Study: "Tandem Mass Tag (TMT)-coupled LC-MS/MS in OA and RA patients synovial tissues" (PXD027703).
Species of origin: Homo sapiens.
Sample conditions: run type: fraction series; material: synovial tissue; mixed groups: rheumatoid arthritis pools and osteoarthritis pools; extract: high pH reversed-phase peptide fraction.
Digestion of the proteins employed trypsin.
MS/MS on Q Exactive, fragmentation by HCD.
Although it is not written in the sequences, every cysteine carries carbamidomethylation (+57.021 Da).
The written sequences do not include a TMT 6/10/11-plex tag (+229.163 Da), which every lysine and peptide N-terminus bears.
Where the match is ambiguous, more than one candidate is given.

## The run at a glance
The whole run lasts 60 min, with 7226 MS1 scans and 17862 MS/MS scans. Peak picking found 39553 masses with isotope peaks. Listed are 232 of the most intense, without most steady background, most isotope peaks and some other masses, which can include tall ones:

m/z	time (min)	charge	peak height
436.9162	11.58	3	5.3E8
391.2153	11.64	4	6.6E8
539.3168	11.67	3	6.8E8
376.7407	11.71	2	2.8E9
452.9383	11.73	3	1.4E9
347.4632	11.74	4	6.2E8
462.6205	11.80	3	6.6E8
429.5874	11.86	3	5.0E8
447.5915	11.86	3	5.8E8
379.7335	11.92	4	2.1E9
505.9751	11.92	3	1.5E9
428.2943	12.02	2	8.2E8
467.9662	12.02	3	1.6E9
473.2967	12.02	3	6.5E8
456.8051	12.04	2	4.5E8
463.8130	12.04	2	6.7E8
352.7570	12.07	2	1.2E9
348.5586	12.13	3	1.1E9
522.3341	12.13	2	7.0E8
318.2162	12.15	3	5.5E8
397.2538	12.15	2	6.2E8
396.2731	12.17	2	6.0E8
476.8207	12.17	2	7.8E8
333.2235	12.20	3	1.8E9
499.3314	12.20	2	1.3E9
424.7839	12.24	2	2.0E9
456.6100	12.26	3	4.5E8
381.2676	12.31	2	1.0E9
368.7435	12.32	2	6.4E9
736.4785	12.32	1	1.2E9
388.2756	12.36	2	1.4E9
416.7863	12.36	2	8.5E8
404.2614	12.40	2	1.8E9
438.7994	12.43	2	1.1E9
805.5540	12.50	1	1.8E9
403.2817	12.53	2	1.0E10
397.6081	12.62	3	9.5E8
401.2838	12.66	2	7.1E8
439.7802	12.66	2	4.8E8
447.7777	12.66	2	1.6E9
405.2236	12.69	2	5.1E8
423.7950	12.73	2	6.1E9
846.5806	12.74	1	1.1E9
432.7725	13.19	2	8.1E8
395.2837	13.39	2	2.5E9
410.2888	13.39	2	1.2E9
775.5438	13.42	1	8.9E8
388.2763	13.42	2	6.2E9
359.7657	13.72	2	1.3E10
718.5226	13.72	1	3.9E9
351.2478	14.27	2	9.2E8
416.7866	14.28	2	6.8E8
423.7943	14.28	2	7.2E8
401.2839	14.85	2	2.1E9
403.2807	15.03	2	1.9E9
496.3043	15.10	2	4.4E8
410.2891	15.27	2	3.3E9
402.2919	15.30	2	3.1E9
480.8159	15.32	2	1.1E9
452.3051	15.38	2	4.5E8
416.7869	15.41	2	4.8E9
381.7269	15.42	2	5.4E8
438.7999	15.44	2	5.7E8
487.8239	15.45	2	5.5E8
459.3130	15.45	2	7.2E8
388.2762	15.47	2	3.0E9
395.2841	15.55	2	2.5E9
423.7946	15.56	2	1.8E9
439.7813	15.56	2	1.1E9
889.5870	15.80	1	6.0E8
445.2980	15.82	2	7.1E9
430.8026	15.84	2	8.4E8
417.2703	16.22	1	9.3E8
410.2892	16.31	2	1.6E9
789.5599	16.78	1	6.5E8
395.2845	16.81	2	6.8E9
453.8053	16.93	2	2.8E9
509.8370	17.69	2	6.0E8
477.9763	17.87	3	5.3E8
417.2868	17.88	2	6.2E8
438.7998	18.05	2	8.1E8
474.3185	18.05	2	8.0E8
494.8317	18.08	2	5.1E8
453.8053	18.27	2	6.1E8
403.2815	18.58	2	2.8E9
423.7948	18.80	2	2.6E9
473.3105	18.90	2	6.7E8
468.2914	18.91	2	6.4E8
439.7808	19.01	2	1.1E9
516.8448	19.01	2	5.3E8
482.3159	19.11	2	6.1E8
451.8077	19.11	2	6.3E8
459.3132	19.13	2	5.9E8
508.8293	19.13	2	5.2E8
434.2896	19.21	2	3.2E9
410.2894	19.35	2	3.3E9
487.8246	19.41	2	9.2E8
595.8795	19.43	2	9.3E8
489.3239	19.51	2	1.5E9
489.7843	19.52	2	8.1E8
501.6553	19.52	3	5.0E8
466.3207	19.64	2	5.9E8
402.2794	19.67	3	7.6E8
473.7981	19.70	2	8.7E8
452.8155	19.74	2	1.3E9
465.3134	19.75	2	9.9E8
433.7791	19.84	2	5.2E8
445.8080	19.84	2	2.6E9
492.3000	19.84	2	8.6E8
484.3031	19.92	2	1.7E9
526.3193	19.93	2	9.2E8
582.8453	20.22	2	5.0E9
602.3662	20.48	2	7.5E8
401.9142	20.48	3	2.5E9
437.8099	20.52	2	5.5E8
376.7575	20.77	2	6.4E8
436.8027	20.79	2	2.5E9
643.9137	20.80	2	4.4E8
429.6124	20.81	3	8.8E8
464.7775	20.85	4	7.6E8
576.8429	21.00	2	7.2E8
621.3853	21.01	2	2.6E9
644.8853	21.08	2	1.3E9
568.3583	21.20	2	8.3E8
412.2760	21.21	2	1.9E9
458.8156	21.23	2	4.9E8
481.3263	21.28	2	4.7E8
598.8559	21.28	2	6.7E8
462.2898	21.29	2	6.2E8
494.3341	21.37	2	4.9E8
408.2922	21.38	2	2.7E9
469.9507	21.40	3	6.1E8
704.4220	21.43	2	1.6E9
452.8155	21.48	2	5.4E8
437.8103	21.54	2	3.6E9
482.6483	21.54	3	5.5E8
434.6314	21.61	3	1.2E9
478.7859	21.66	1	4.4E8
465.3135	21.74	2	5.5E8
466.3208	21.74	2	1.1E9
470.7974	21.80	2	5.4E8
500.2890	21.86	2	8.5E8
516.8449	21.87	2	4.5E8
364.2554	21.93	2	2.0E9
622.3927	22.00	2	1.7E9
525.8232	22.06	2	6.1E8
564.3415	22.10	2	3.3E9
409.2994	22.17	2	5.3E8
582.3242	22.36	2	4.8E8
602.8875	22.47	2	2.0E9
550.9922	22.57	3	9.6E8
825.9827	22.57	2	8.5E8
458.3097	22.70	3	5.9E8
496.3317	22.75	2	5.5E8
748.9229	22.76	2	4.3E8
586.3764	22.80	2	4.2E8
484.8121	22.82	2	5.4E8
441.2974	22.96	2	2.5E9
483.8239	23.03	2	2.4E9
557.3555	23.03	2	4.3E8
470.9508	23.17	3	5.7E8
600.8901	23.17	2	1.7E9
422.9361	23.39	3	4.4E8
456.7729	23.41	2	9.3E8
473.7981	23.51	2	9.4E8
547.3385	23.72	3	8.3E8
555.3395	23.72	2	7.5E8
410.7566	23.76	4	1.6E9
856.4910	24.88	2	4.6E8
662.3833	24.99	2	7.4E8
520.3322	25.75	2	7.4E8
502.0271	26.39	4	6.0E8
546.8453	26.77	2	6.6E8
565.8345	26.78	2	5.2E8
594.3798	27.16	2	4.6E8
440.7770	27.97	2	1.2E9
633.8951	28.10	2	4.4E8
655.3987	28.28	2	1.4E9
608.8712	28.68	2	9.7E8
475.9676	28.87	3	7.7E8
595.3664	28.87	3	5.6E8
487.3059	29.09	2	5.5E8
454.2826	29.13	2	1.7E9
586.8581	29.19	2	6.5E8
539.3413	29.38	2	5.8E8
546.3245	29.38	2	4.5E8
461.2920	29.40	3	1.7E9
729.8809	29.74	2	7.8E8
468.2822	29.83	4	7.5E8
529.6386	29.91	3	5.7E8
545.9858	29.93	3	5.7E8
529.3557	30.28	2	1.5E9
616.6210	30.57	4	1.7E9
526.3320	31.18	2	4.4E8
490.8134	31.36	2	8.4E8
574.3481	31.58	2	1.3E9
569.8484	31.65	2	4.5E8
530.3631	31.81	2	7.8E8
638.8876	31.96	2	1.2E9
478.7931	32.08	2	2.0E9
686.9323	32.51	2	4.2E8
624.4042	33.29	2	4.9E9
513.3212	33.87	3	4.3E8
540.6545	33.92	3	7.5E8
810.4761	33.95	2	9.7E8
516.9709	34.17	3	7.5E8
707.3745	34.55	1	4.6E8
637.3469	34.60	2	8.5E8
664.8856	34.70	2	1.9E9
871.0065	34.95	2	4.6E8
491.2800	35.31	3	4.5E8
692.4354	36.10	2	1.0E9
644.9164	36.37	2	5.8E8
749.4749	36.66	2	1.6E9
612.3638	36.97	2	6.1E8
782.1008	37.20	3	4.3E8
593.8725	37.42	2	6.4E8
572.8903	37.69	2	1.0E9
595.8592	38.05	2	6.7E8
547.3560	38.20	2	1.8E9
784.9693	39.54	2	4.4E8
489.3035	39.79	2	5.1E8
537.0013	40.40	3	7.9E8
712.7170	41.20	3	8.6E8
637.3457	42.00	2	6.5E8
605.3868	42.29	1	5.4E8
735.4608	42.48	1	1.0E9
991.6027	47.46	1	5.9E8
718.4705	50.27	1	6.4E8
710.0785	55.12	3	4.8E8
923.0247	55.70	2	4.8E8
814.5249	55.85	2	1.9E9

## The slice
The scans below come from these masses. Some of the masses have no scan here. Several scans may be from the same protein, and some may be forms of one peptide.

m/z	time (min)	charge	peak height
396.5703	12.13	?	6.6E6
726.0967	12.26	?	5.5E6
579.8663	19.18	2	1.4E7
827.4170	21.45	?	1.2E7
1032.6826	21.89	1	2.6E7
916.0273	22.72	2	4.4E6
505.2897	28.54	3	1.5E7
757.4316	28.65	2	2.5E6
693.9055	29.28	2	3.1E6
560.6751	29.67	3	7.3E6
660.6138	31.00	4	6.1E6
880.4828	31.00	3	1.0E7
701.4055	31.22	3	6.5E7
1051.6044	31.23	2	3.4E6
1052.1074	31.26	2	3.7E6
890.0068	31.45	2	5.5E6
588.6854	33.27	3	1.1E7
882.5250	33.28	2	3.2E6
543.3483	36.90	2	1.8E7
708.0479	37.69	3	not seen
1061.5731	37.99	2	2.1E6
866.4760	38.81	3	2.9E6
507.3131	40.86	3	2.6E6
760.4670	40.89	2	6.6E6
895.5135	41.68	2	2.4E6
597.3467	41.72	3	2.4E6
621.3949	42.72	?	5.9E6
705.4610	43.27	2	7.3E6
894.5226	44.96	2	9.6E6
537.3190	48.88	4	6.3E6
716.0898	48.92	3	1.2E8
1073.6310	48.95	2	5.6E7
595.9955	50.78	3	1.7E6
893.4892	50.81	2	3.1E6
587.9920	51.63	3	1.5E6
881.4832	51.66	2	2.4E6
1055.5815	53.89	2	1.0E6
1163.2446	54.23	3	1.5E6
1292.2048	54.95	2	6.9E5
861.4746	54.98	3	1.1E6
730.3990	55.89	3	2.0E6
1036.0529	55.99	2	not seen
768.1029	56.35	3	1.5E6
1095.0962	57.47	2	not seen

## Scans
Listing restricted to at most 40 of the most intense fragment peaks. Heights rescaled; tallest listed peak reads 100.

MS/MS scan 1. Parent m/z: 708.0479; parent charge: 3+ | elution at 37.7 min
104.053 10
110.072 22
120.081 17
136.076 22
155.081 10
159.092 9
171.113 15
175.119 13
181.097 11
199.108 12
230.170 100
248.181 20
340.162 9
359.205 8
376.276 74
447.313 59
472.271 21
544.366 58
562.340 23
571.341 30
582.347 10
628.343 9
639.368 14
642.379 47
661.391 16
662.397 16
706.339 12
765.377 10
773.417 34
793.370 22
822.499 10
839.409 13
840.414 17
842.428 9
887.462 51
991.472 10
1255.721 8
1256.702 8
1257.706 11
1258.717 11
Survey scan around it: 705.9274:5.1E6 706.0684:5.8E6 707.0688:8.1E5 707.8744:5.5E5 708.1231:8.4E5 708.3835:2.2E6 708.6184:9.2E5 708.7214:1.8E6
Assignment: NQVAMNPTNTIFDAK
Chance of being right: 99%
Protein: Heat shock-related 70 kDa protein 2 (HSPA2, P54652)
Marked peaks: 104.05 [imm M], 120.08 [imm F], 171.11 [internal-VA], 181.10 [internal-PT-H2O], 199.11 [internal-PT], 230.17 [whole tag], 376.28 [y_1], 447.31 [y_2], 472.27 [b_2], 562.34 [y_3], 571.34 [b_3], 642.38 [b_4], 773.42 [b_5], 822.50 [y_5], 887.46 [b_6]

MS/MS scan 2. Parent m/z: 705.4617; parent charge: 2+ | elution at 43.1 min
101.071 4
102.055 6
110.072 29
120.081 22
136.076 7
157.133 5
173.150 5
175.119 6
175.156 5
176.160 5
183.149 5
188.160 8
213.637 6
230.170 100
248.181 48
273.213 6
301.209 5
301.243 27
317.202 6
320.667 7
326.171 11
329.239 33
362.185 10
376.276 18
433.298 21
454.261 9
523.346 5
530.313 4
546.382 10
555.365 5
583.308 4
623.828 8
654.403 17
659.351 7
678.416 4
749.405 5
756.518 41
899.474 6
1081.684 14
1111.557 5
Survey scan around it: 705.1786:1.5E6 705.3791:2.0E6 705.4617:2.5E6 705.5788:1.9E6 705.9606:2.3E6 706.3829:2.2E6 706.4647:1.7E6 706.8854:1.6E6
Assignment: VPLDPLIGK
Chance of being right: 99%
Protein: Cytosolic Fe-S cluster assembly factor NUBP1 (NUBP1, P53384)
Marked peaks: 230.17 [whole tag], 301.24 [a_1], 326.17 [internal-PLD], 329.24 [b_1], 376.28 [y_1], 433.30 [y_2], 546.38 [y_3], 654.40 [b_4], 756.52 [y_5], 1081.68 [y_8]

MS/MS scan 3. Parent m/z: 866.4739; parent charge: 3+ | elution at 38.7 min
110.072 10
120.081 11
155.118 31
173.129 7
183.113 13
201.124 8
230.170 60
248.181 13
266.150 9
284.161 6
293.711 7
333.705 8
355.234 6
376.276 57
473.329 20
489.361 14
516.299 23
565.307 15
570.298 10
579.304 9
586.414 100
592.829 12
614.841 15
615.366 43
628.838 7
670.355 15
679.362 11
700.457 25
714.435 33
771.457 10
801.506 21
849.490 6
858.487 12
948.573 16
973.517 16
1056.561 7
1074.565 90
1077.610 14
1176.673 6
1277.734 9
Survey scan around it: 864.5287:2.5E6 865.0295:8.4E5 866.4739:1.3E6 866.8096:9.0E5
Assignment: GTQVVGSDM[+15.9949]TVTVEFTNPLK
Chance of being right: 90%
Protein: Coagulation factor XIII A chain (F13A1, P00488)
Marked peaks: 120.08 [imm F], 173.13 [internal-TV-CO], 183.11 [internal-TV-H2O], 201.12 [internal-TV], 230.17 [whole tag], 293.71 [y_3^2+], 376.28 [y_1], 489.36 [y_2], 516.30 [b_3], 586.41 [y_3], 615.37 [b_4], 700.46 [y_4], 714.44 [b_5], 771.46 [b_6], 801.51 [y_5], 858.49 [b_7], 948.57 [y_6], 973.52 [b_8], 1056.56 [b_9-CH4SO], 1077.61 [y_7], 1277.73 [y_9]

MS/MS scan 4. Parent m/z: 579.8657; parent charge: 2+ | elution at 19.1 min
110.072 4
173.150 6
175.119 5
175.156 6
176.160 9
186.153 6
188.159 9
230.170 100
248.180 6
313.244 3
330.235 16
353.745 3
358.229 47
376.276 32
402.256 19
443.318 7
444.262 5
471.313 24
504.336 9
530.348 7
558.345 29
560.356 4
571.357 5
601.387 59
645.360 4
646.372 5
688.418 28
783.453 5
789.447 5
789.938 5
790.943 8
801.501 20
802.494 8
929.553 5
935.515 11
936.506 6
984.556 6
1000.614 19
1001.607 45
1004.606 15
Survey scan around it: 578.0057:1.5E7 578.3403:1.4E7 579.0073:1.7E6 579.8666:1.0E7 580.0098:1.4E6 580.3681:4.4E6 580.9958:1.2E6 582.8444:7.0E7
Assignment: AAVSPQK
Chance of being right: 55%
Next best: other (prob. 45%)
Protein: Breast cancer metastasis-suppressor 1 (BRMS1, Q9HCU9), if the peptide is right
Marked peaks: 230.17 [whole tag], 376.28 [y_1], 443.32 [a_3], 471.31 [b_3], 504.34 [y_2], 530.35 [a_4], 558.35 [b_4], 571.36 [precursor-NH3^2+], 601.39 [y_3], 688.42 [y_4], 783.45 [b_6]

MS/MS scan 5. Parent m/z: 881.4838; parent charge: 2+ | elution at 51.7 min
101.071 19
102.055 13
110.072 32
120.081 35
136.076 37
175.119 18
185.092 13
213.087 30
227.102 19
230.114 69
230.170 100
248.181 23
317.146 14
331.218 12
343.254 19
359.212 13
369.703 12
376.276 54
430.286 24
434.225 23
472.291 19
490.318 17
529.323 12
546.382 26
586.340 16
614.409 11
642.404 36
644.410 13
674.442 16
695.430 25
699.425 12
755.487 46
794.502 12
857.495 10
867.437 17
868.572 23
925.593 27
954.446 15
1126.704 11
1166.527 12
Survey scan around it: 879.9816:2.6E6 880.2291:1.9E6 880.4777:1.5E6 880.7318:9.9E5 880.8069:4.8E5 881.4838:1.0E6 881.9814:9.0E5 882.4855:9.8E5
Assignment: LEGLLLGYGSNVSPN
Chance of being right: 99%
Protein: Target of Nesh-SH3 (ABI3BP, Q7Z7G0)
Marked peaks: 102.06 [imm E], 136.08 [imm Y], 213.09 [y_2-NH3], 230.11 [y_2], 230.17 [whole tag], 317.15 [y_3], 343.25 [b_1], 529.32 [b_3], 614.41 [a_4], 642.40 [b_4], 755.49 [b_5], 868.57 [b_6], 925.59 [b_7]

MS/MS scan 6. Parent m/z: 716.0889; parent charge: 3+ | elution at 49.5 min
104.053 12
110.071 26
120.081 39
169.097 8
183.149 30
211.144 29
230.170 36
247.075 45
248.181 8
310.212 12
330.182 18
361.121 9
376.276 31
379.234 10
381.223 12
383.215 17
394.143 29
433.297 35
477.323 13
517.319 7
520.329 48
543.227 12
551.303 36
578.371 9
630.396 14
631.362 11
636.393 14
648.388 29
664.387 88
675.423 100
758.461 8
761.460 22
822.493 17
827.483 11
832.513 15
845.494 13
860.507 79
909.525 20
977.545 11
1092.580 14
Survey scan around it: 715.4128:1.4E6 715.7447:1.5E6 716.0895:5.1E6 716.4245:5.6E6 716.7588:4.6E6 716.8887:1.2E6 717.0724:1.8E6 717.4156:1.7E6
Assignment: GTYIPVPIVSELQSGK
Chance of being right: 99%
Protein: Coagulation factor XIII A chain (F13A1, P00488)
Marked peaks: 230.17 [whole tag], 310.21 [internal-IPV], 376.28 [y_1], 433.30 [y_2], 520.33 [y_3], 551.30 [b_3], 631.36 [y_4-NH3], 636.39 [a_4], 648.39 [y_4], 664.39 [b_4], 832.51 [a_6], 860.51 [b_6], 977.55 [y_7]

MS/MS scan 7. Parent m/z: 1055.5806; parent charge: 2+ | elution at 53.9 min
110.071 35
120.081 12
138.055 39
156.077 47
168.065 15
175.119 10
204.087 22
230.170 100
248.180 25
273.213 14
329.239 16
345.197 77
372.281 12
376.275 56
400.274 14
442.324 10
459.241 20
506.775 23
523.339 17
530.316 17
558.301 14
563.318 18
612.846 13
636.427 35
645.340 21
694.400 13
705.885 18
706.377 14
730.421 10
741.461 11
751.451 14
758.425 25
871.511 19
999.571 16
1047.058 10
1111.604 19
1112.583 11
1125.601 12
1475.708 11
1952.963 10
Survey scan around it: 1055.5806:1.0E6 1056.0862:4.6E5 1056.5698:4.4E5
Assignment: N[+0.9840]NVSLLQSCIDLFK
Chance of being right: 98%
Protein: Sorting nexin-5 (SNX5, Q9Y5X3)
Marked peaks: 120.08 [imm F], 230.17 [whole tag], 345.20 [b_1], 376.28 [y_1], 459.24 [b_2], 523.34 [y_2], 530.32 [a_3], 558.30 [b_3], 636.43 [y_3], 645.34 [b_4], 751.45 [y_4], 758.43 [b_5], 871.51 [b_6], 999.57 [b_7], 1047.06 [precursor-NH3^2+], 1111.60 [y_7]

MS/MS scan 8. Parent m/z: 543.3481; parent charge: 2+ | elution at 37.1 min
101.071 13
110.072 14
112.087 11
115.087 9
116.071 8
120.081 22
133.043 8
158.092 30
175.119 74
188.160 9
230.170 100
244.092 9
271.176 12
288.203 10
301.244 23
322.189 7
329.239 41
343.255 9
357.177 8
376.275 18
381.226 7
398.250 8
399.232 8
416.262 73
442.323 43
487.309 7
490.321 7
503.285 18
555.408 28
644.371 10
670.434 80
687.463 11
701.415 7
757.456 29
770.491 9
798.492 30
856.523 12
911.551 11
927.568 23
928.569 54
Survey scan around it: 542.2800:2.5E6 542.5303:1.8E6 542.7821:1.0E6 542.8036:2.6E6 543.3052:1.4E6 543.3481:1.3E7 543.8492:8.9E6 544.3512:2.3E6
Assignment: VLLDQLR
Chance of being right: 98%
Protein: Adipocyte plasma membrane-associated protein (APMAP, Q9HDC9)
Marked peaks: 101.07 [imm Q], 112.09 [imm R-NH3], 158.09 [y_1-NH3], 175.12 [y_1], 230.17 [whole tag], 244.09 [internal-DQ], 271.18 [y_2-NH3], 288.20 [y_2], 301.24 [a_1], 329.24 [b_1], 357.18 [internal-LDQ], 398.25 [y_3-H2O], 399.23 [y_3-NH3], 416.26 [y_3], 442.32 [b_2], 555.41 [b_3], 644.37 [y_5], 670.43 [b_4], 757.46 [y_6], 798.49 [b_5]

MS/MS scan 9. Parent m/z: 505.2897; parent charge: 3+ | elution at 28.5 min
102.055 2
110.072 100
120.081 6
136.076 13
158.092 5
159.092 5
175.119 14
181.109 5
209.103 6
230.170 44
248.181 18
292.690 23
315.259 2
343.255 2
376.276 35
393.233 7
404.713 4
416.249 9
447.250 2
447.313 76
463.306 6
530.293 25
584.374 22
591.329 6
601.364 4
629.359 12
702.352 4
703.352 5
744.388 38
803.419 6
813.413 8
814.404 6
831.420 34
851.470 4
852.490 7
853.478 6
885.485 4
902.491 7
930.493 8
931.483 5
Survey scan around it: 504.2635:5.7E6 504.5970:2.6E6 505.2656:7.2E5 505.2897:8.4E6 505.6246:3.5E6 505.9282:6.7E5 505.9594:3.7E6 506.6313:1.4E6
Assignment: WNVDSVHAK
Chance of being right: 99%
Protein: Alpha-parvin (PARVA, Q9NVD7)
Marked peaks: 110.07 [imm H], 159.09 [imm W], 181.11 [internal-HA-CO], 209.10 [internal-HA], 230.17 [whole tag], 292.69 [y_3^2+], 376.28 [y_1], 416.25 [b_1], 447.31 [y_2], 530.29 [b_2], 584.37 [y_3], 601.36 [a_3], 629.36 [b_3], 744.39 [b_4], 813.41 [b_5-H2O], 814.40 [b_5-NH3], 831.42 [b_5], 885.49 [y_6], 902.49 [a_6], 930.49 [b_6]

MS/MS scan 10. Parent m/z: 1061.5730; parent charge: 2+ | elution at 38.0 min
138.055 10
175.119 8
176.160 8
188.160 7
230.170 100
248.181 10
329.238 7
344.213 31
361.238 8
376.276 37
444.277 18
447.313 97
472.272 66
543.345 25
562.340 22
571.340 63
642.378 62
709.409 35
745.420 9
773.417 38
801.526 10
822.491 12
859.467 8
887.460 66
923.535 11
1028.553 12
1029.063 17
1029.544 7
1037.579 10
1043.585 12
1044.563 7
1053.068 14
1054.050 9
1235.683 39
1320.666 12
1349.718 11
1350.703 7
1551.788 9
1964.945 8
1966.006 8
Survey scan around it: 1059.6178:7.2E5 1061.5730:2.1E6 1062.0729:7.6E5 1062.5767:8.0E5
The same neutral mass as scan 1, in a different charge state and at about the same time. The peaks in common include that scan's b_3, b_4, b_5, b_6, y_1, y_2, y_3 and y_5.
Assignment: NQVAMNPTNTIFDAK
Chance of being right: 99%
Protein: Heat shock-related 70 kDa protein 2 (HSPA2, P54652)
Marked peaks: 230.17 [whole tag], 344.21 [b_1], 376.28 [y_1], 444.28 [a_2], 447.31 [y_2], 472.27 [b_2], 543.35 [a_3], 562.34 [y_3], 571.34 [b_3], 642.38 [b_4], 709.41 [y_4], 745.42 [a_5], 773.42 [b_5], 822.49 [y_5], 859.47 [a_6], 887.46 [b_6], 923.54 [y_6], 1037.58 [y_7], 1053.07 [precursor-NH3^2+], 1235.68 [y_9], 1349.72 [y_10]

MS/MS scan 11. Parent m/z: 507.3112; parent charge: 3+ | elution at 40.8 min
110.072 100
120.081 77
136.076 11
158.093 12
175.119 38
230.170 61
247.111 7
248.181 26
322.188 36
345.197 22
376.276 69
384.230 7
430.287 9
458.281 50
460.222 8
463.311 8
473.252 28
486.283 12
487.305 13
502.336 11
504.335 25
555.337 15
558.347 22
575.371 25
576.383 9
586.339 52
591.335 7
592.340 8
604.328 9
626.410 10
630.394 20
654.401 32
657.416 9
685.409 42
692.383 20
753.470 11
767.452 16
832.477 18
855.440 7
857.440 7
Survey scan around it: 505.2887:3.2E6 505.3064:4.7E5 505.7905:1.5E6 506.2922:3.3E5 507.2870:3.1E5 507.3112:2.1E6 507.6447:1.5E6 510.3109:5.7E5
Assignment: DIPVVHQLLTR
Chance of being right: 95%
Protein: Glycylpeptide N-tetradecanoyltransferase 1 (NMT1, P30419)
Marked peaks: 110.07 [imm H], 158.09 [y_1-NH3], 175.12 [y_1], 230.17 [whole tag], 345.20 [b_1], 384.23 [y_6^2+], 430.29 [a_2], 458.28 [b_2], 502.34 [y_4], 555.34 [b_3], 626.41 [a_4], 630.39 [y_5], 654.40 [b_4], 753.47 [b_5], 767.45 [y_6]

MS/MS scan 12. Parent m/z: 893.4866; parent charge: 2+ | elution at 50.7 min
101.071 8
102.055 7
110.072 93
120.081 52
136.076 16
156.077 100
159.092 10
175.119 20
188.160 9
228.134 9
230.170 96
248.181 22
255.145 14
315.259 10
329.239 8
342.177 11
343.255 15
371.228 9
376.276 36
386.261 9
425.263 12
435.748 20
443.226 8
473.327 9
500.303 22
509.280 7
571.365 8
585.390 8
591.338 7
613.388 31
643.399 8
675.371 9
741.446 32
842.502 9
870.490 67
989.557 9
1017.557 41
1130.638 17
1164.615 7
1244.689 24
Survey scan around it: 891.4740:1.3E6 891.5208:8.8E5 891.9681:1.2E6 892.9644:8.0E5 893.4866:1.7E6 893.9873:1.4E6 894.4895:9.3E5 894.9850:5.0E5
Assignment: GVNLQEFLNVTSVH
Chance of being right: 99%
Protein: Coagulation factor XIII A chain (F13A1, P00488)
Marked peaks: 101.07 [imm Q], 102.06 [imm E], 110.07 [imm H], 120.08 [imm F], 156.08 [y_1], 228.13 [internal-NL], 230.17 [whole tag], 255.15 [y_2], 342.18 [y_3], 386.26 [b_2], 443.23 [y_4], 500.30 [b_3], 585.39 [a_4], 613.39 [b_4], 741.45 [b_5], 870.49 [b_6], 989.56 [a_7], 1017.56 [b_7], 1130.64 [b_8], 1244.69 [b_9]

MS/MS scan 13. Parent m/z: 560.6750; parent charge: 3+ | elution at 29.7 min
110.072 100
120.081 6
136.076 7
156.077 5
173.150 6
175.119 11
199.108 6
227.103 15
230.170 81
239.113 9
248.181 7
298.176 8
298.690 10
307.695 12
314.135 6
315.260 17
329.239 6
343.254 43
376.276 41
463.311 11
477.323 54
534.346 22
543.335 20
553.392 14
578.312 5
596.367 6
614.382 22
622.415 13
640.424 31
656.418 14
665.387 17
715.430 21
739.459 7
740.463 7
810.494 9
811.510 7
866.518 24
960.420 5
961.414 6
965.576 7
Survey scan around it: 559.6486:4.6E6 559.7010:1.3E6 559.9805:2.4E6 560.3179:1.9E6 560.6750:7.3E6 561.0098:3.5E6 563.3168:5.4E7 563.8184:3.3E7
Assignment: IPLSPEVTHTK
Chance of being right: 99%
Protein: Target of Nesh-SH3 (ABI3BP, Q7Z7G0)
Marked peaks: 110.07 [imm H], 199.11 [internal-PE-CO], 227.10 [internal-PE], 230.17 [whole tag], 239.11 [internal-TH], 298.18 [internal-PLS], 298.69 [y_3-H2O^2+], 307.70 [y_3^2+], 314.14 [internal-SPE], 315.26 [a_1], 343.25 [b_1], 376.28 [y_1], 477.32 [y_2], 553.39 [b_3], 596.37 [y_3-H2O], 614.38 [y_3], 622.42 [b_4-H2O], 640.42 [b_4], 715.43 [y_4], 866.52 [b_6]

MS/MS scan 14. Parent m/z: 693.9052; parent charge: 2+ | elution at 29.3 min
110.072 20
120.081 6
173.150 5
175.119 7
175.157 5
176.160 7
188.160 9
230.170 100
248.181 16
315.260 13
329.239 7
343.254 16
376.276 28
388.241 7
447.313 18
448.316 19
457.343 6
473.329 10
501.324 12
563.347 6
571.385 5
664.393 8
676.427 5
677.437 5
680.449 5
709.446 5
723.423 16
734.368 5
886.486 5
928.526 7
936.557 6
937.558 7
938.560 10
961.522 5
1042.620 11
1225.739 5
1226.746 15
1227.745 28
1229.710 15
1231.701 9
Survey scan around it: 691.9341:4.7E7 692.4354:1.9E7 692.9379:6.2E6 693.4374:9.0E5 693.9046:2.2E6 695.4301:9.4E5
Assignment: TGLYPSYK
Chance of being right: 98%
Protein: Alpha-(1,6)-fucosyltransferase (FUT8, Q9BYC5)
Marked peaks: 230.17 [whole tag], 376.28 [y_1], 388.24 [b_2], 473.33 [a_3], 501.32 [b_3], 664.39 [b_4], 723.42 [y_4], 886.49 [y_5]

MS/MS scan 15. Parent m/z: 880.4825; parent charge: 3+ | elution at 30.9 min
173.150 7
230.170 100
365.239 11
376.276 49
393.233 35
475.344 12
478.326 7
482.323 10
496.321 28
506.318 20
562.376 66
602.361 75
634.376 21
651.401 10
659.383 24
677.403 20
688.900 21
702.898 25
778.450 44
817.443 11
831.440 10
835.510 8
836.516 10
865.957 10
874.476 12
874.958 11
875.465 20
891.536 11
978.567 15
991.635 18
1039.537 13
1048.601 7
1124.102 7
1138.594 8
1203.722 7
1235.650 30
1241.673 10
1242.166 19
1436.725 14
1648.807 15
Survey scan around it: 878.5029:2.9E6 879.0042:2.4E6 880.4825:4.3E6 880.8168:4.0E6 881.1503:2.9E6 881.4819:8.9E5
Assignment: YIQKPDNSPCSITDSVK
Chance of being right: 99%
Protein: Target of Nesh-SH3 (ABI3BP, Q7Z7G0)
Marked peaks: 230.17 [whole tag], 365.24 [a_1], 376.28 [y_1], 393.23 [b_1], 475.34 [y_2], 478.33 [a_2], 496.32 [b_4^2+], 506.32 [b_2], 562.38 [y_3], 602.36 [b_6^2+], 634.38 [b_3], 659.38 [b_7^2+], 677.40 [y_4], 702.90 [b_8^2+], 778.45 [y_5], 831.44 [b_10^2+], 865.96 [b_11-H2O^2+], 874.48 [precursor-H2O^3+], 874.96 [b_11^2+], 875.47 [b_11^2+ iso1], 891.54 [y_6], 978.57 [y_7], 991.64 [b_4], 1039.54 [b_14^2+], 1124.10 [y_16^2+], 1138.59 [y_8], 1203.72 [b_6], 1235.65 [y_9], 1436.73 [y_11], 1648.81 [y_13]

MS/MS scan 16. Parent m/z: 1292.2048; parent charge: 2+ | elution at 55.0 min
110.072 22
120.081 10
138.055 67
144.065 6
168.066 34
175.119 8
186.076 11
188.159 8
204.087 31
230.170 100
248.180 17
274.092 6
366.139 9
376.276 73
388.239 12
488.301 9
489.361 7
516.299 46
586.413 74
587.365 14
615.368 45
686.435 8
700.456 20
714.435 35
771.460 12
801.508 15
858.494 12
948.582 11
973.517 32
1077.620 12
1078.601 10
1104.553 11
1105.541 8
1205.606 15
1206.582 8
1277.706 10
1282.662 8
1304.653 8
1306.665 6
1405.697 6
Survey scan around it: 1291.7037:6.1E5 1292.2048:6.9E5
Assignment: GTQVVGSDMTVTVEFTNPLK picked at isotope +2
Chance of being right: 99%
Protein: Coagulation factor XIII A chain (F13A1, P00488)
Marked peaks: 120.08 [imm F], 230.17 [whole tag], 376.28 [y_1], 388.24 [b_2], 488.30 [a_3], 489.36 [y_2], 516.30 [b_3], 586.41 [y_3], 615.37 [b_4], 700.46 [y_4], 714.44 [b_5], 771.46 [b_6], 801.51 [y_5], 858.49 [b_7], 948.58 [y_6], 973.52 [b_8], 1077.62 [y_7], 1104.55 [b_9], 1205.61 [b_10]

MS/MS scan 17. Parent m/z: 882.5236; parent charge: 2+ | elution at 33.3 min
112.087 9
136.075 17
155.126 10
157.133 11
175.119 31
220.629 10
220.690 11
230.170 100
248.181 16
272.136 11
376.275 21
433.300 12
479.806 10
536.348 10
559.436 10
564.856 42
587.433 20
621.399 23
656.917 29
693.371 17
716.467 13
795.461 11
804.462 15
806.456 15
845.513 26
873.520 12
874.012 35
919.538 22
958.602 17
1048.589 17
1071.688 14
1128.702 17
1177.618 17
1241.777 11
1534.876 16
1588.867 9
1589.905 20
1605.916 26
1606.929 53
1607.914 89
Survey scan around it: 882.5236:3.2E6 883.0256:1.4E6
Assignment: KEELIGIAYNR
Chance of being right: 99%
Protein: Fermitin family homolog 2 (FERMT2, Q96AC1)
Marked peaks: 112.09 [imm R-NH3], 136.08 [imm Y], 175.12 [y_1], 230.17 [whole tag], 272.14 [y_2-NH3], 536.35 [b_5^2+], 559.44 [a_1], 564.86 [b_6^2+], 587.43 [b_1], 621.40 [b_7^2+], 656.92 [b_8^2+], 693.37 [y_6], 716.47 [b_2], 795.46 [b_10^2+], 806.46 [y_7], 845.51 [b_3], 873.52 [precursor-H2O^2+], 874.01 [precursor-NH3^2+], 919.54 [y_8], 958.60 [b_4], 1048.59 [y_9], 1071.69 [b_5], 1128.70 [b_6], 1177.62 [y_10], 1241.78 [b_7], 1589.91 [b_10]

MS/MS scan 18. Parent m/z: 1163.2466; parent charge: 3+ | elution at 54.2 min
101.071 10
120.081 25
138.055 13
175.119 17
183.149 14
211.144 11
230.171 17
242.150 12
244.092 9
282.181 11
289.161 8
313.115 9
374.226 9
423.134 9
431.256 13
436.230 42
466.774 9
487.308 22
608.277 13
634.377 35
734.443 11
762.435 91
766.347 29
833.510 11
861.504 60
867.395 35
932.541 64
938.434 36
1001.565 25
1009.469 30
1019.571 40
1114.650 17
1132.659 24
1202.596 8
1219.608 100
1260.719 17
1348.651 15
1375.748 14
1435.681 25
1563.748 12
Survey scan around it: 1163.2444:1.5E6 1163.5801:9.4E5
Assignment: GSLFQVASLQDCFLQQSEPLAATGTGDFNR picked at isotope +1
Chance of being right: 98%
Protein: Thrombospondin-4 (THBS4, P35443)
Marked peaks: 101.07 [imm Q], 120.08 [imm F], 175.12 [y_1], 183.15 [internal-PL-CO], 211.14 [internal-PL], 230.17 [whole tag], 242.15 [internal-LQ], 244.09 [internal-QD], 282.18 [internal-PLA], 289.16 [y_2], 374.23 [b_2], 423.13 [internal-DCF], 436.23 [y_3], 487.31 [b_3], 608.28 [y_5], 634.38 [b_4], 734.44 [a_5], 762.44 [b_5], 766.35 [y_7], 833.51 [a_6], 861.50 [b_6], 867.40 [y_8], 932.54 [b_7], 938.43 [y_9], 1001.57 [b_8-H2O], 1009.47 [y_10], 1019.57 [b_8], 1114.65 [b_9-H2O], 1132.66 [b_9], 1219.61 [y_12], 1260.72 [b_10], 1348.65 [y_13], 1375.75 [b_11], 1435.68 [y_14], 1563.75 [y_15]

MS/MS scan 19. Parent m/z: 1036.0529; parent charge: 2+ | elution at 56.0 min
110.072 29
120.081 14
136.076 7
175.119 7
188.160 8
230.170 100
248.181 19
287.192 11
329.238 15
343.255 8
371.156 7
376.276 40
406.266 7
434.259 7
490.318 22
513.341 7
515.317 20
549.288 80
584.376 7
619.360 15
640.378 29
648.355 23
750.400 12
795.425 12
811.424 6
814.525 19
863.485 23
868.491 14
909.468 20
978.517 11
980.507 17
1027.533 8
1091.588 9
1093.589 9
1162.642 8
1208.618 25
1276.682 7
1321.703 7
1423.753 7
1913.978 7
Assignment: GFDVFNALDLMENK
Chance of being right: 99%
Protein: Glycylpeptide N-tetradecanoyltransferase 1 (NMT1, P30419) (or a close relative)
Marked peaks: 120.08 [imm F], 230.17 [whole tag], 287.19 [b_1], 376.28 [y_1], 406.27 [a_2], 434.26 [b_2], 490.32 [y_2], 549.29 [b_3], 619.36 [y_3], 648.36 [b_4], 750.40 [y_4], 795.43 [b_5], 863.49 [y_5], 909.47 [b_6], 978.52 [y_6], 980.51 [b_7], 1027.53 [precursor-NH3^2+], 1091.59 [y_7], 1093.59 [b_8], 1162.64 [y_8], 1208.62 [b_9], 1276.68 [y_9], 1321.70 [b_10], 1423.75 [y_10]

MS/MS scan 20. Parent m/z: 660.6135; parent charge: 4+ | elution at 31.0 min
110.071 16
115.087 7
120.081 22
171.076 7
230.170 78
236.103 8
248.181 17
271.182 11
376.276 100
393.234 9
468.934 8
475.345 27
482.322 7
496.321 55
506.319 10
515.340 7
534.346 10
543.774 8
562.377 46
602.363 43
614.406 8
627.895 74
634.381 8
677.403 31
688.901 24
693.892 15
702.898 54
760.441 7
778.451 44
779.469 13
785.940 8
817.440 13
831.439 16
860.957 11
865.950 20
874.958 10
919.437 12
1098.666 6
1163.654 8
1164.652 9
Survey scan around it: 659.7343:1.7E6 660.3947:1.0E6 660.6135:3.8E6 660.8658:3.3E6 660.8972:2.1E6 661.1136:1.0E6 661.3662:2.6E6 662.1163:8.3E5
The same neutral mass as scan 15, at another charge and at about the same time. Shared peaks include that scan's b_8^2+, b_10^2+, b_11^2+, y_1, y_2, y_3, y_4 and y_5.
Assignment: YIQKPDNSPCSITDSVK
Chance of being right: 99%
Protein: Target of Nesh-SH3 (ABI3BP, Q7Z7G0)
Marked peaks: 230.17 [whole tag], 376.28 [y_1], 393.23 [b_1], 475.35 [y_2], 496.32 [b_4^2+], 506.32 [b_2], 562.38 [y_3], 602.36 [b_6^2+], 634.38 [b_3], 677.40 [y_4], 693.89 [b_8-H2O^2+], 702.90 [b_8^2+], 760.44 [y_5-H2O], 778.45 [y_5], 831.44 [b_10^2+], 865.95 [b_11-H2O^2+], 874.96 [b_11^2+]

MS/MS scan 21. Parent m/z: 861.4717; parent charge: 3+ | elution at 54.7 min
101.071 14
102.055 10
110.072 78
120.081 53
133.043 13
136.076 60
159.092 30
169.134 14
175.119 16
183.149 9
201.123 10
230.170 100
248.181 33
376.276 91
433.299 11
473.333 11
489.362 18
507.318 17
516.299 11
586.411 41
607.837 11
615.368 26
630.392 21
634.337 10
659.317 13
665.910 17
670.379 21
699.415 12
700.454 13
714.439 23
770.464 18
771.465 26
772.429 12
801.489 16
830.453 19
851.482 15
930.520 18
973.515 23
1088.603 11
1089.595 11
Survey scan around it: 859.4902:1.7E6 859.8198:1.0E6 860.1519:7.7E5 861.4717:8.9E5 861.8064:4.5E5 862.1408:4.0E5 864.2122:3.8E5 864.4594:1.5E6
Assignment: GTQVVGSDMTVTVEFTNPLK picked at isotope +1
Chance of being right: 99%
Protein: Coagulation factor XIII A chain (F13A1, P00488)
Marked peaks: 101.07 [imm Q], 102.06 [imm E], 120.08 [imm F], 230.17 [whole tag], 376.28 [y_1], 489.36 [y_2], 516.30 [b_3], 586.41 [y_3], 615.37 [b_4], 700.45 [y_4], 714.44 [b_5], 771.47 [b_6], 801.49 [y_5], 973.52 [b_8]

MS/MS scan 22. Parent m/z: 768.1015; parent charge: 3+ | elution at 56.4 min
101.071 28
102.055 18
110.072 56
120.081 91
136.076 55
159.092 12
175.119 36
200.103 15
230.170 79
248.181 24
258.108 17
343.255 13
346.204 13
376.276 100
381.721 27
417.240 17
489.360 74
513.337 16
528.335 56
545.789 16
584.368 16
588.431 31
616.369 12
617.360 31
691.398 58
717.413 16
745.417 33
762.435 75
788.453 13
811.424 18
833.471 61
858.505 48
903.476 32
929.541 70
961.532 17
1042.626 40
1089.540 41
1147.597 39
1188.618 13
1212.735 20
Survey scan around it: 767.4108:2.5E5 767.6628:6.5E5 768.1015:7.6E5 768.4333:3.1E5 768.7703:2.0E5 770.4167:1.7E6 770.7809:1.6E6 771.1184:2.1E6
Assignment: GLQYAAQEGLLALQSELLR
Chance of being right: 99%
Protein: Lipopolysaccharide-binding protein (LBP, P18428)
Marked peaks: 101.07 [imm Q], 102.06 [imm E], 136.08 [imm Y], 175.12 [y_1], 200.10 [internal-AQ], 230.17 [whole tag], 258.11 [internal-QE], 528.34 [b_3], 617.36 [y_5], 691.40 [b_4], 745.42 [y_6], 762.44 [b_5], 833.47 [b_6], 858.51 [y_7], 929.54 [y_8], 961.53 [b_7], 1042.63 [y_9], 1147.60 [b_9], 1212.74 [y_11]
Looks chimeric with: LSWTADEGVFDNFVLK, charge 3, m/z 767.08; its peaks: 376.28 [y_1], 489.36 [y_2], 588.43 [y_3], 616.37 [b_3], 717.41 [b_4], 788.45 [b_5], 903.48 [b_6], 1089.54 [b_8], 1188.62 [b_9]

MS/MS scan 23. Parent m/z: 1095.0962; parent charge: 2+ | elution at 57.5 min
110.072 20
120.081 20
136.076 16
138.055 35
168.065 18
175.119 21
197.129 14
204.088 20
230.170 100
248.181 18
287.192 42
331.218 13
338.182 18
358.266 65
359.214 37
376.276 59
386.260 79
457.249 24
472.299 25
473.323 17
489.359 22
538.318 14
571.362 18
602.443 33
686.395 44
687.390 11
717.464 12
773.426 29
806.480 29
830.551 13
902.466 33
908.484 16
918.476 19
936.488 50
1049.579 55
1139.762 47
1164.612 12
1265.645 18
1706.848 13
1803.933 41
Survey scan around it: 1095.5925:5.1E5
Assignment: GVPPSAWTGSVDILLEYR
Chance of being right: 90%
Protein: Coagulation factor XIII A chain (F13A1, P00488)
Marked peaks: 136.08 [imm Y], 175.12 [y_1], 230.17 [whole tag], 287.19 [b_1], 338.18 [y_2], 358.27 [a_2], 386.26 [b_2], 806.48 [y_6], 902.47 [y_16^2+], 1803.93 [y_16]

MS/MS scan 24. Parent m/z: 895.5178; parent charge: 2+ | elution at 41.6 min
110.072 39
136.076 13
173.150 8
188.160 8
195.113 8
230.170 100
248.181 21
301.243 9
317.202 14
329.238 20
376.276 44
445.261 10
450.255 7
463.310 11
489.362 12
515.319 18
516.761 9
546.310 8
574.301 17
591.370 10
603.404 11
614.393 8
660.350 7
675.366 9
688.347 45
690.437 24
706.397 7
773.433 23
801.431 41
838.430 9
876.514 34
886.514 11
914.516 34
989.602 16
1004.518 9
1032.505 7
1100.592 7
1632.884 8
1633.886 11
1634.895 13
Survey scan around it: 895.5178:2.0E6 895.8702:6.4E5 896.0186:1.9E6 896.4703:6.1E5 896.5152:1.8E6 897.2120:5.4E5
Assignment: SQENIIWSNLK
Chance of being right: 99%
Protein: Thrombospondin-4 (THBS4, P35443)
Marked peaks: 230.17 [whole tag], 317.20 [b_1], 376.28 [y_1], 445.26 [b_2], 489.36 [y_2], 546.31 [a_3], 574.30 [b_3], 603.40 [y_3], 660.35 [a_4], 688.35 [b_4], 690.44 [y_4], 773.43 [a_5], 801.43 [b_5], 876.51 [y_5], 886.51 [precursor-H2O^2+], 914.52 [b_6], 989.60 [y_6], 1100.59 [b_7]

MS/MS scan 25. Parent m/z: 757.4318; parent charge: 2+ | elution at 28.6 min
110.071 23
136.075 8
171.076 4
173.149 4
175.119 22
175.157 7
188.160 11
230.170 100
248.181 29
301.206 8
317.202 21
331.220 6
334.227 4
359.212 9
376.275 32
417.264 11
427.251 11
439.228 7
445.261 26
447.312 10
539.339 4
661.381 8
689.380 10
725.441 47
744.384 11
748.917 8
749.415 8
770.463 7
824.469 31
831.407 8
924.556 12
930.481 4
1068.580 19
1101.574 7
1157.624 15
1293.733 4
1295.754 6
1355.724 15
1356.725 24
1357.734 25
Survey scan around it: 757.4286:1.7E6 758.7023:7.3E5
The same neutral mass as scan 9, at another charge and at about the same time. The peaks in common include scan 9's b_4, b_5, b_6, y_1 and y_2.
Assignment: WNVDSVHAK
Chance of being right: 90%
Protein: Alpha-parvin (PARVA, Q9NVD7)
Marked peaks: 110.07 [imm H], 230.17 [whole tag], 376.28 [y_1], 447.31 [y_2], 744.38 [b_4], 748.92 [precursor-NH3^2+], 749.42 [precursor-NH3^2+ iso1], 770.46 [y_5], 831.41 [b_5], 930.48 [b_6]

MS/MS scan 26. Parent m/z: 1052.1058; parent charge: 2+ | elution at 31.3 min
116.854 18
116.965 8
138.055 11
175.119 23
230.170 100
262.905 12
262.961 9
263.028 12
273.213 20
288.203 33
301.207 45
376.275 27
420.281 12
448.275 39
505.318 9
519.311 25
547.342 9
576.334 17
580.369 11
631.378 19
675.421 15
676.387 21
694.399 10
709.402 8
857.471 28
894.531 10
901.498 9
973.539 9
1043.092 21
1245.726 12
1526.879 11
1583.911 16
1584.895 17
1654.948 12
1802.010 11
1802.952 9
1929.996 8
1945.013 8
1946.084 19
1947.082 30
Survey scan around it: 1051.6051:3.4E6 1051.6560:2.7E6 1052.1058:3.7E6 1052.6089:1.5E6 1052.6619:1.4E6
Assignment: AFAGPSQKPETIELR picked at isotope +1
Chance of being right: 99%
Protein: Thrombospondin-4 (THBS4, P35443)
Marked peaks: 175.12 [y_1], 230.17 [whole tag], 273.21 [a_1], 288.20 [y_2], 301.21 [b_1], 420.28 [a_2], 448.28 [b_2], 519.31 [b_3], 576.33 [b_4], 631.38 [y_5], 857.47 [y_7], 901.50 [y_14^2+], 1043.09 [precursor-NH3^2+], 1245.73 [b_8], 1526.88 [y_11], 1583.91 [y_12], 1654.95 [y_13], 1802.01 [y_14]

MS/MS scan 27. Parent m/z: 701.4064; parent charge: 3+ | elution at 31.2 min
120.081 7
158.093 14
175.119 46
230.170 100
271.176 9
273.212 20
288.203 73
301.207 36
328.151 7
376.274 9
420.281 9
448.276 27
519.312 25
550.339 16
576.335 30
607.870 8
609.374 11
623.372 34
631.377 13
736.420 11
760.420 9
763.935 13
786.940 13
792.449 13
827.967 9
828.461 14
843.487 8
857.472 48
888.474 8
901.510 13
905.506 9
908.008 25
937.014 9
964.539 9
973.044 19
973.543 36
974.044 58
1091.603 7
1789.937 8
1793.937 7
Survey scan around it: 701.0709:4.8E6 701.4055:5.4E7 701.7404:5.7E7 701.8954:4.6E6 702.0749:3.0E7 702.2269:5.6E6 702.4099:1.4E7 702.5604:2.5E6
Assignment: AFAGPSQKPETIELR
Chance of being right: 99%
Protein: Thrombospondin-4 (THBS4, P35443)
Marked peaks: 120.08 [imm F], 158.09 [y_1-NH3], 175.12 [y_1], 230.17 [whole tag], 271.18 [y_2-NH3], 273.21 [a_1], 288.20 [y_2], 301.21 [b_1], 328.15 [internal-PET], 420.28 [a_2], 448.28 [b_2], 519.31 [b_3], 576.34 [b_4], 607.87 [y_8^2+], 623.37 [b_8^2+], 631.38 [y_5], 736.42 [b_10^2+], 760.42 [b_6], 763.94 [y_11^2+], 786.94 [b_11^2+], 792.45 [y_12^2+], 827.97 [y_13^2+], 843.49 [b_12^2+], 857.47 [y_7], 888.47 [b_7], 901.51 [y_14^2+], 908.01 [b_13^2+], 964.54 [b_14^2+]

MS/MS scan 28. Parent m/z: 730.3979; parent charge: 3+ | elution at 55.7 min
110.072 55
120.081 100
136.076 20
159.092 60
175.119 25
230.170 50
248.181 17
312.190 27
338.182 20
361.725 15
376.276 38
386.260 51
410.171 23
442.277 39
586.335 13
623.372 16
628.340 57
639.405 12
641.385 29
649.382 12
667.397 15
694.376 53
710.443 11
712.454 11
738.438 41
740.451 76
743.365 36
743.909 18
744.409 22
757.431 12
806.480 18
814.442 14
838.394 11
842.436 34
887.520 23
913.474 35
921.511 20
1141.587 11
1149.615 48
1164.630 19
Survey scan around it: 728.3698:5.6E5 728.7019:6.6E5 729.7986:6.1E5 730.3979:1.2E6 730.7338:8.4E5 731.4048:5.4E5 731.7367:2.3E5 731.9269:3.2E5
The same neutral mass as scan 23, in a different charge state, but 2 min earlier. Shared peaks include scan 23's b_2, y_1, y_2 and y_6.
Assignment: GVPPSAWTGSVDILLEYR
Chance of being right: 90%
Protein: Coagulation factor XIII A chain (F13A1, P00488)
Marked peaks: 136.08 [imm Y], 159.09 [imm W], 175.12 [y_1], 230.17 [whole tag], 338.18 [y_2], 386.26 [b_2], 639.41 [a_5], 649.38 [b_5-H2O], 667.40 [b_5], 710.44 [a_6], 738.44 [b_6], 806.48 [y_6], 921.51 [y_7], 1164.63 [y_10]

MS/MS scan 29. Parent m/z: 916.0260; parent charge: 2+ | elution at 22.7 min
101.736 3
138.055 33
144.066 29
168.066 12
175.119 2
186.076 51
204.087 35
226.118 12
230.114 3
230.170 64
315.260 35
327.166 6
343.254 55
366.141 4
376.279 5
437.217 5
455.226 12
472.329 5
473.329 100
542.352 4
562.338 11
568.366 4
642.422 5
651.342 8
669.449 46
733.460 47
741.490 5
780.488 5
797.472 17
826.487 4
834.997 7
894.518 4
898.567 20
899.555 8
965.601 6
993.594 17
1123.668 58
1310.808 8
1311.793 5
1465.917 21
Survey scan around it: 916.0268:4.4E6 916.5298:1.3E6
Assignment: IPQT[+365.1322]QPVPK
Chance of being right: 90%
Protein: Target of Nesh-SH3 (ABI3BP, Q7Z7G0)
Marked peaks: 138.06 [HexNAc fragment oxonium], 144.07 [HexNAc fragment oxonium], 168.07 [HexNAc-2H2O oxonium], 186.08 [HexNAc-H2O oxonium], 204.09 [HexNAc oxonium], 226.12 [internal-PQ], 230.11 [internal-QT], 230.17 [whole tag], 315.26 [a_1], 327.17 [internal-PQT], 343.25 [b_1], 366.14 [HexHexNAc oxonium], 376.28 [y_1], 455.23 [internal-PQTQ], 473.33 [y_2], 562.34 [y_8^2+], 568.37 [b_3], 651.34 [internal-PQTQPV], 669.45 [y_4], 733.46 [Y0^2+], 780.49 [y_5-NH3], 797.47 [b_5], 835.00 [Y1^2+], 894.52 [b_6], 965.60 [a_7], 993.59 [b_7], 1123.67 [y_8], 1465.92 [Y0]

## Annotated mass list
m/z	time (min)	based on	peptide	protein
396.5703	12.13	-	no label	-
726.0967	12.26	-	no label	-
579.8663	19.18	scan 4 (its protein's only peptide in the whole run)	AAVSPQK (uncertain)	BRMS1, if the peptide is right (rests on one peptide)
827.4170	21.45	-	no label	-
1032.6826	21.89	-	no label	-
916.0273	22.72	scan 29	IPQT[+365.1322]QPVPK	ABI3BP
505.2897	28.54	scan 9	WNVDSVHAK	PARVA
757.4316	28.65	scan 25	WNVDSVHAK	PARVA
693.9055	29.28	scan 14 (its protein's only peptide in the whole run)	TGLYPSYK	FUT8 (rests on one peptide)
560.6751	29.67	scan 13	IPLSPEVTHTK	ABI3BP
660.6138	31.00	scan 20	YIQKPDNSPCSITDSVK	ABI3BP
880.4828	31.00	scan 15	YIQKPDNSPCSITDSVK	ABI3BP
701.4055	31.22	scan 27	AFAGPSQKPETIELR	THBS4
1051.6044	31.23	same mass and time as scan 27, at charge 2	AFAGPSQKPETIELR	THBS4
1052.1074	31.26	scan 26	AFAGPSQKPETIELR picked at isotope +1	THBS4
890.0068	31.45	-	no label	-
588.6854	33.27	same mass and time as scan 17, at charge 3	KEELIGIAYNR	FERMT2
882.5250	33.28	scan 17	KEELIGIAYNR	FERMT2
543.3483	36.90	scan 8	VLLDQLR	APMAP
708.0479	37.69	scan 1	NQVAMNPTNTIFDAK	HSPA2
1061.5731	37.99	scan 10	NQVAMNPTNTIFDAK	HSPA2
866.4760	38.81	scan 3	GTQVVGSDM[+15.9949]TVTVEFTNPLK	F13A1
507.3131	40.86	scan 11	DIPVVHQLLTR	NMT1
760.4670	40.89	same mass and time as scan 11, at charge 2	DIPVVHQLLTR	NMT1
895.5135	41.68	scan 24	SQENIIWSNLK	THBS4
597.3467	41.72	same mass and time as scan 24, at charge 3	SQENIIWSNLK	THBS4
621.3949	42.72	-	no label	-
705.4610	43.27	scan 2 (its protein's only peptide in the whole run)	VPLDPLIGK	NUBP1 (rests on one peptide)
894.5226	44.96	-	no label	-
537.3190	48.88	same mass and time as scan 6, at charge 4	GTYIPVPIVSELQSGK	F13A1
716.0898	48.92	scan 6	GTYIPVPIVSELQSGK	F13A1
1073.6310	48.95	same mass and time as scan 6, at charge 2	GTYIPVPIVSELQSGK	F13A1
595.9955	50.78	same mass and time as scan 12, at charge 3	GVNLQEFLNVTSVH	F13A1
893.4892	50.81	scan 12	GVNLQEFLNVTSVH	F13A1
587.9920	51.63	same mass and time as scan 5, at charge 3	LEGLLLGYGSNVSPN	ABI3BP
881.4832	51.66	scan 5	LEGLLLGYGSNVSPN	ABI3BP
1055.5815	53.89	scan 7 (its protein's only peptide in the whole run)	N[+0.9840]NVSLLQSCIDLFK	SNX5 (rests on one peptide)
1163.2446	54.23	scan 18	GSLFQVASLQDCFLQQSEPLAATGTGDFNR picked at isotope +1	THBS4
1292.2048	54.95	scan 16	GTQVVGSDMTVTVEFTNPLK picked at isotope +2	F13A1
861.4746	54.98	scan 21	GTQVVGSDMTVTVEFTNPLK picked at isotope +1	F13A1
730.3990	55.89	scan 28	GVPPSAWTGSVDILLEYR	F13A1
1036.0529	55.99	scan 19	GFDVFNALDLMENK	NMT1 (or a close relative)
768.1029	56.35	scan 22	GLQYAAQEGLLALQSELLR	LBP
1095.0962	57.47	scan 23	GVPPSAWTGSVDILLEYR	F13A1

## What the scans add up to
- Scans 3, 6, 12, 16, 21, 23 and 28: 4 peptides of Coagulation factor XIII A chain (F13A1, P00488). These scans cover residues 39-52, 115-130, 287-304 and 639-658 of its 732 residues.
- Scans 5, 13, 15, 20 and 29: 4 peptides of Target of Nesh-SH3 (ABI3BP, Q7Z7G0). These scans cover residues 56-70, 514-524, 545-553 and 798-814 of its 1068 residues.
- Scans 11 and 19: 2 peptides of Glycylpeptide N-tetradecanoyltransferase 1 (NMT1, P30419). These scans cover residues 345-355 and 446-459 of its 496 residues. 1 of the peptides could also come from a close relative.
- Scans 18, 24, 26 and 27: 3 peptides of Thrombospondin-4 (THBS4, P35443). These scans cover residues 159-173, 192-221 and 927-937 of its 961 residues.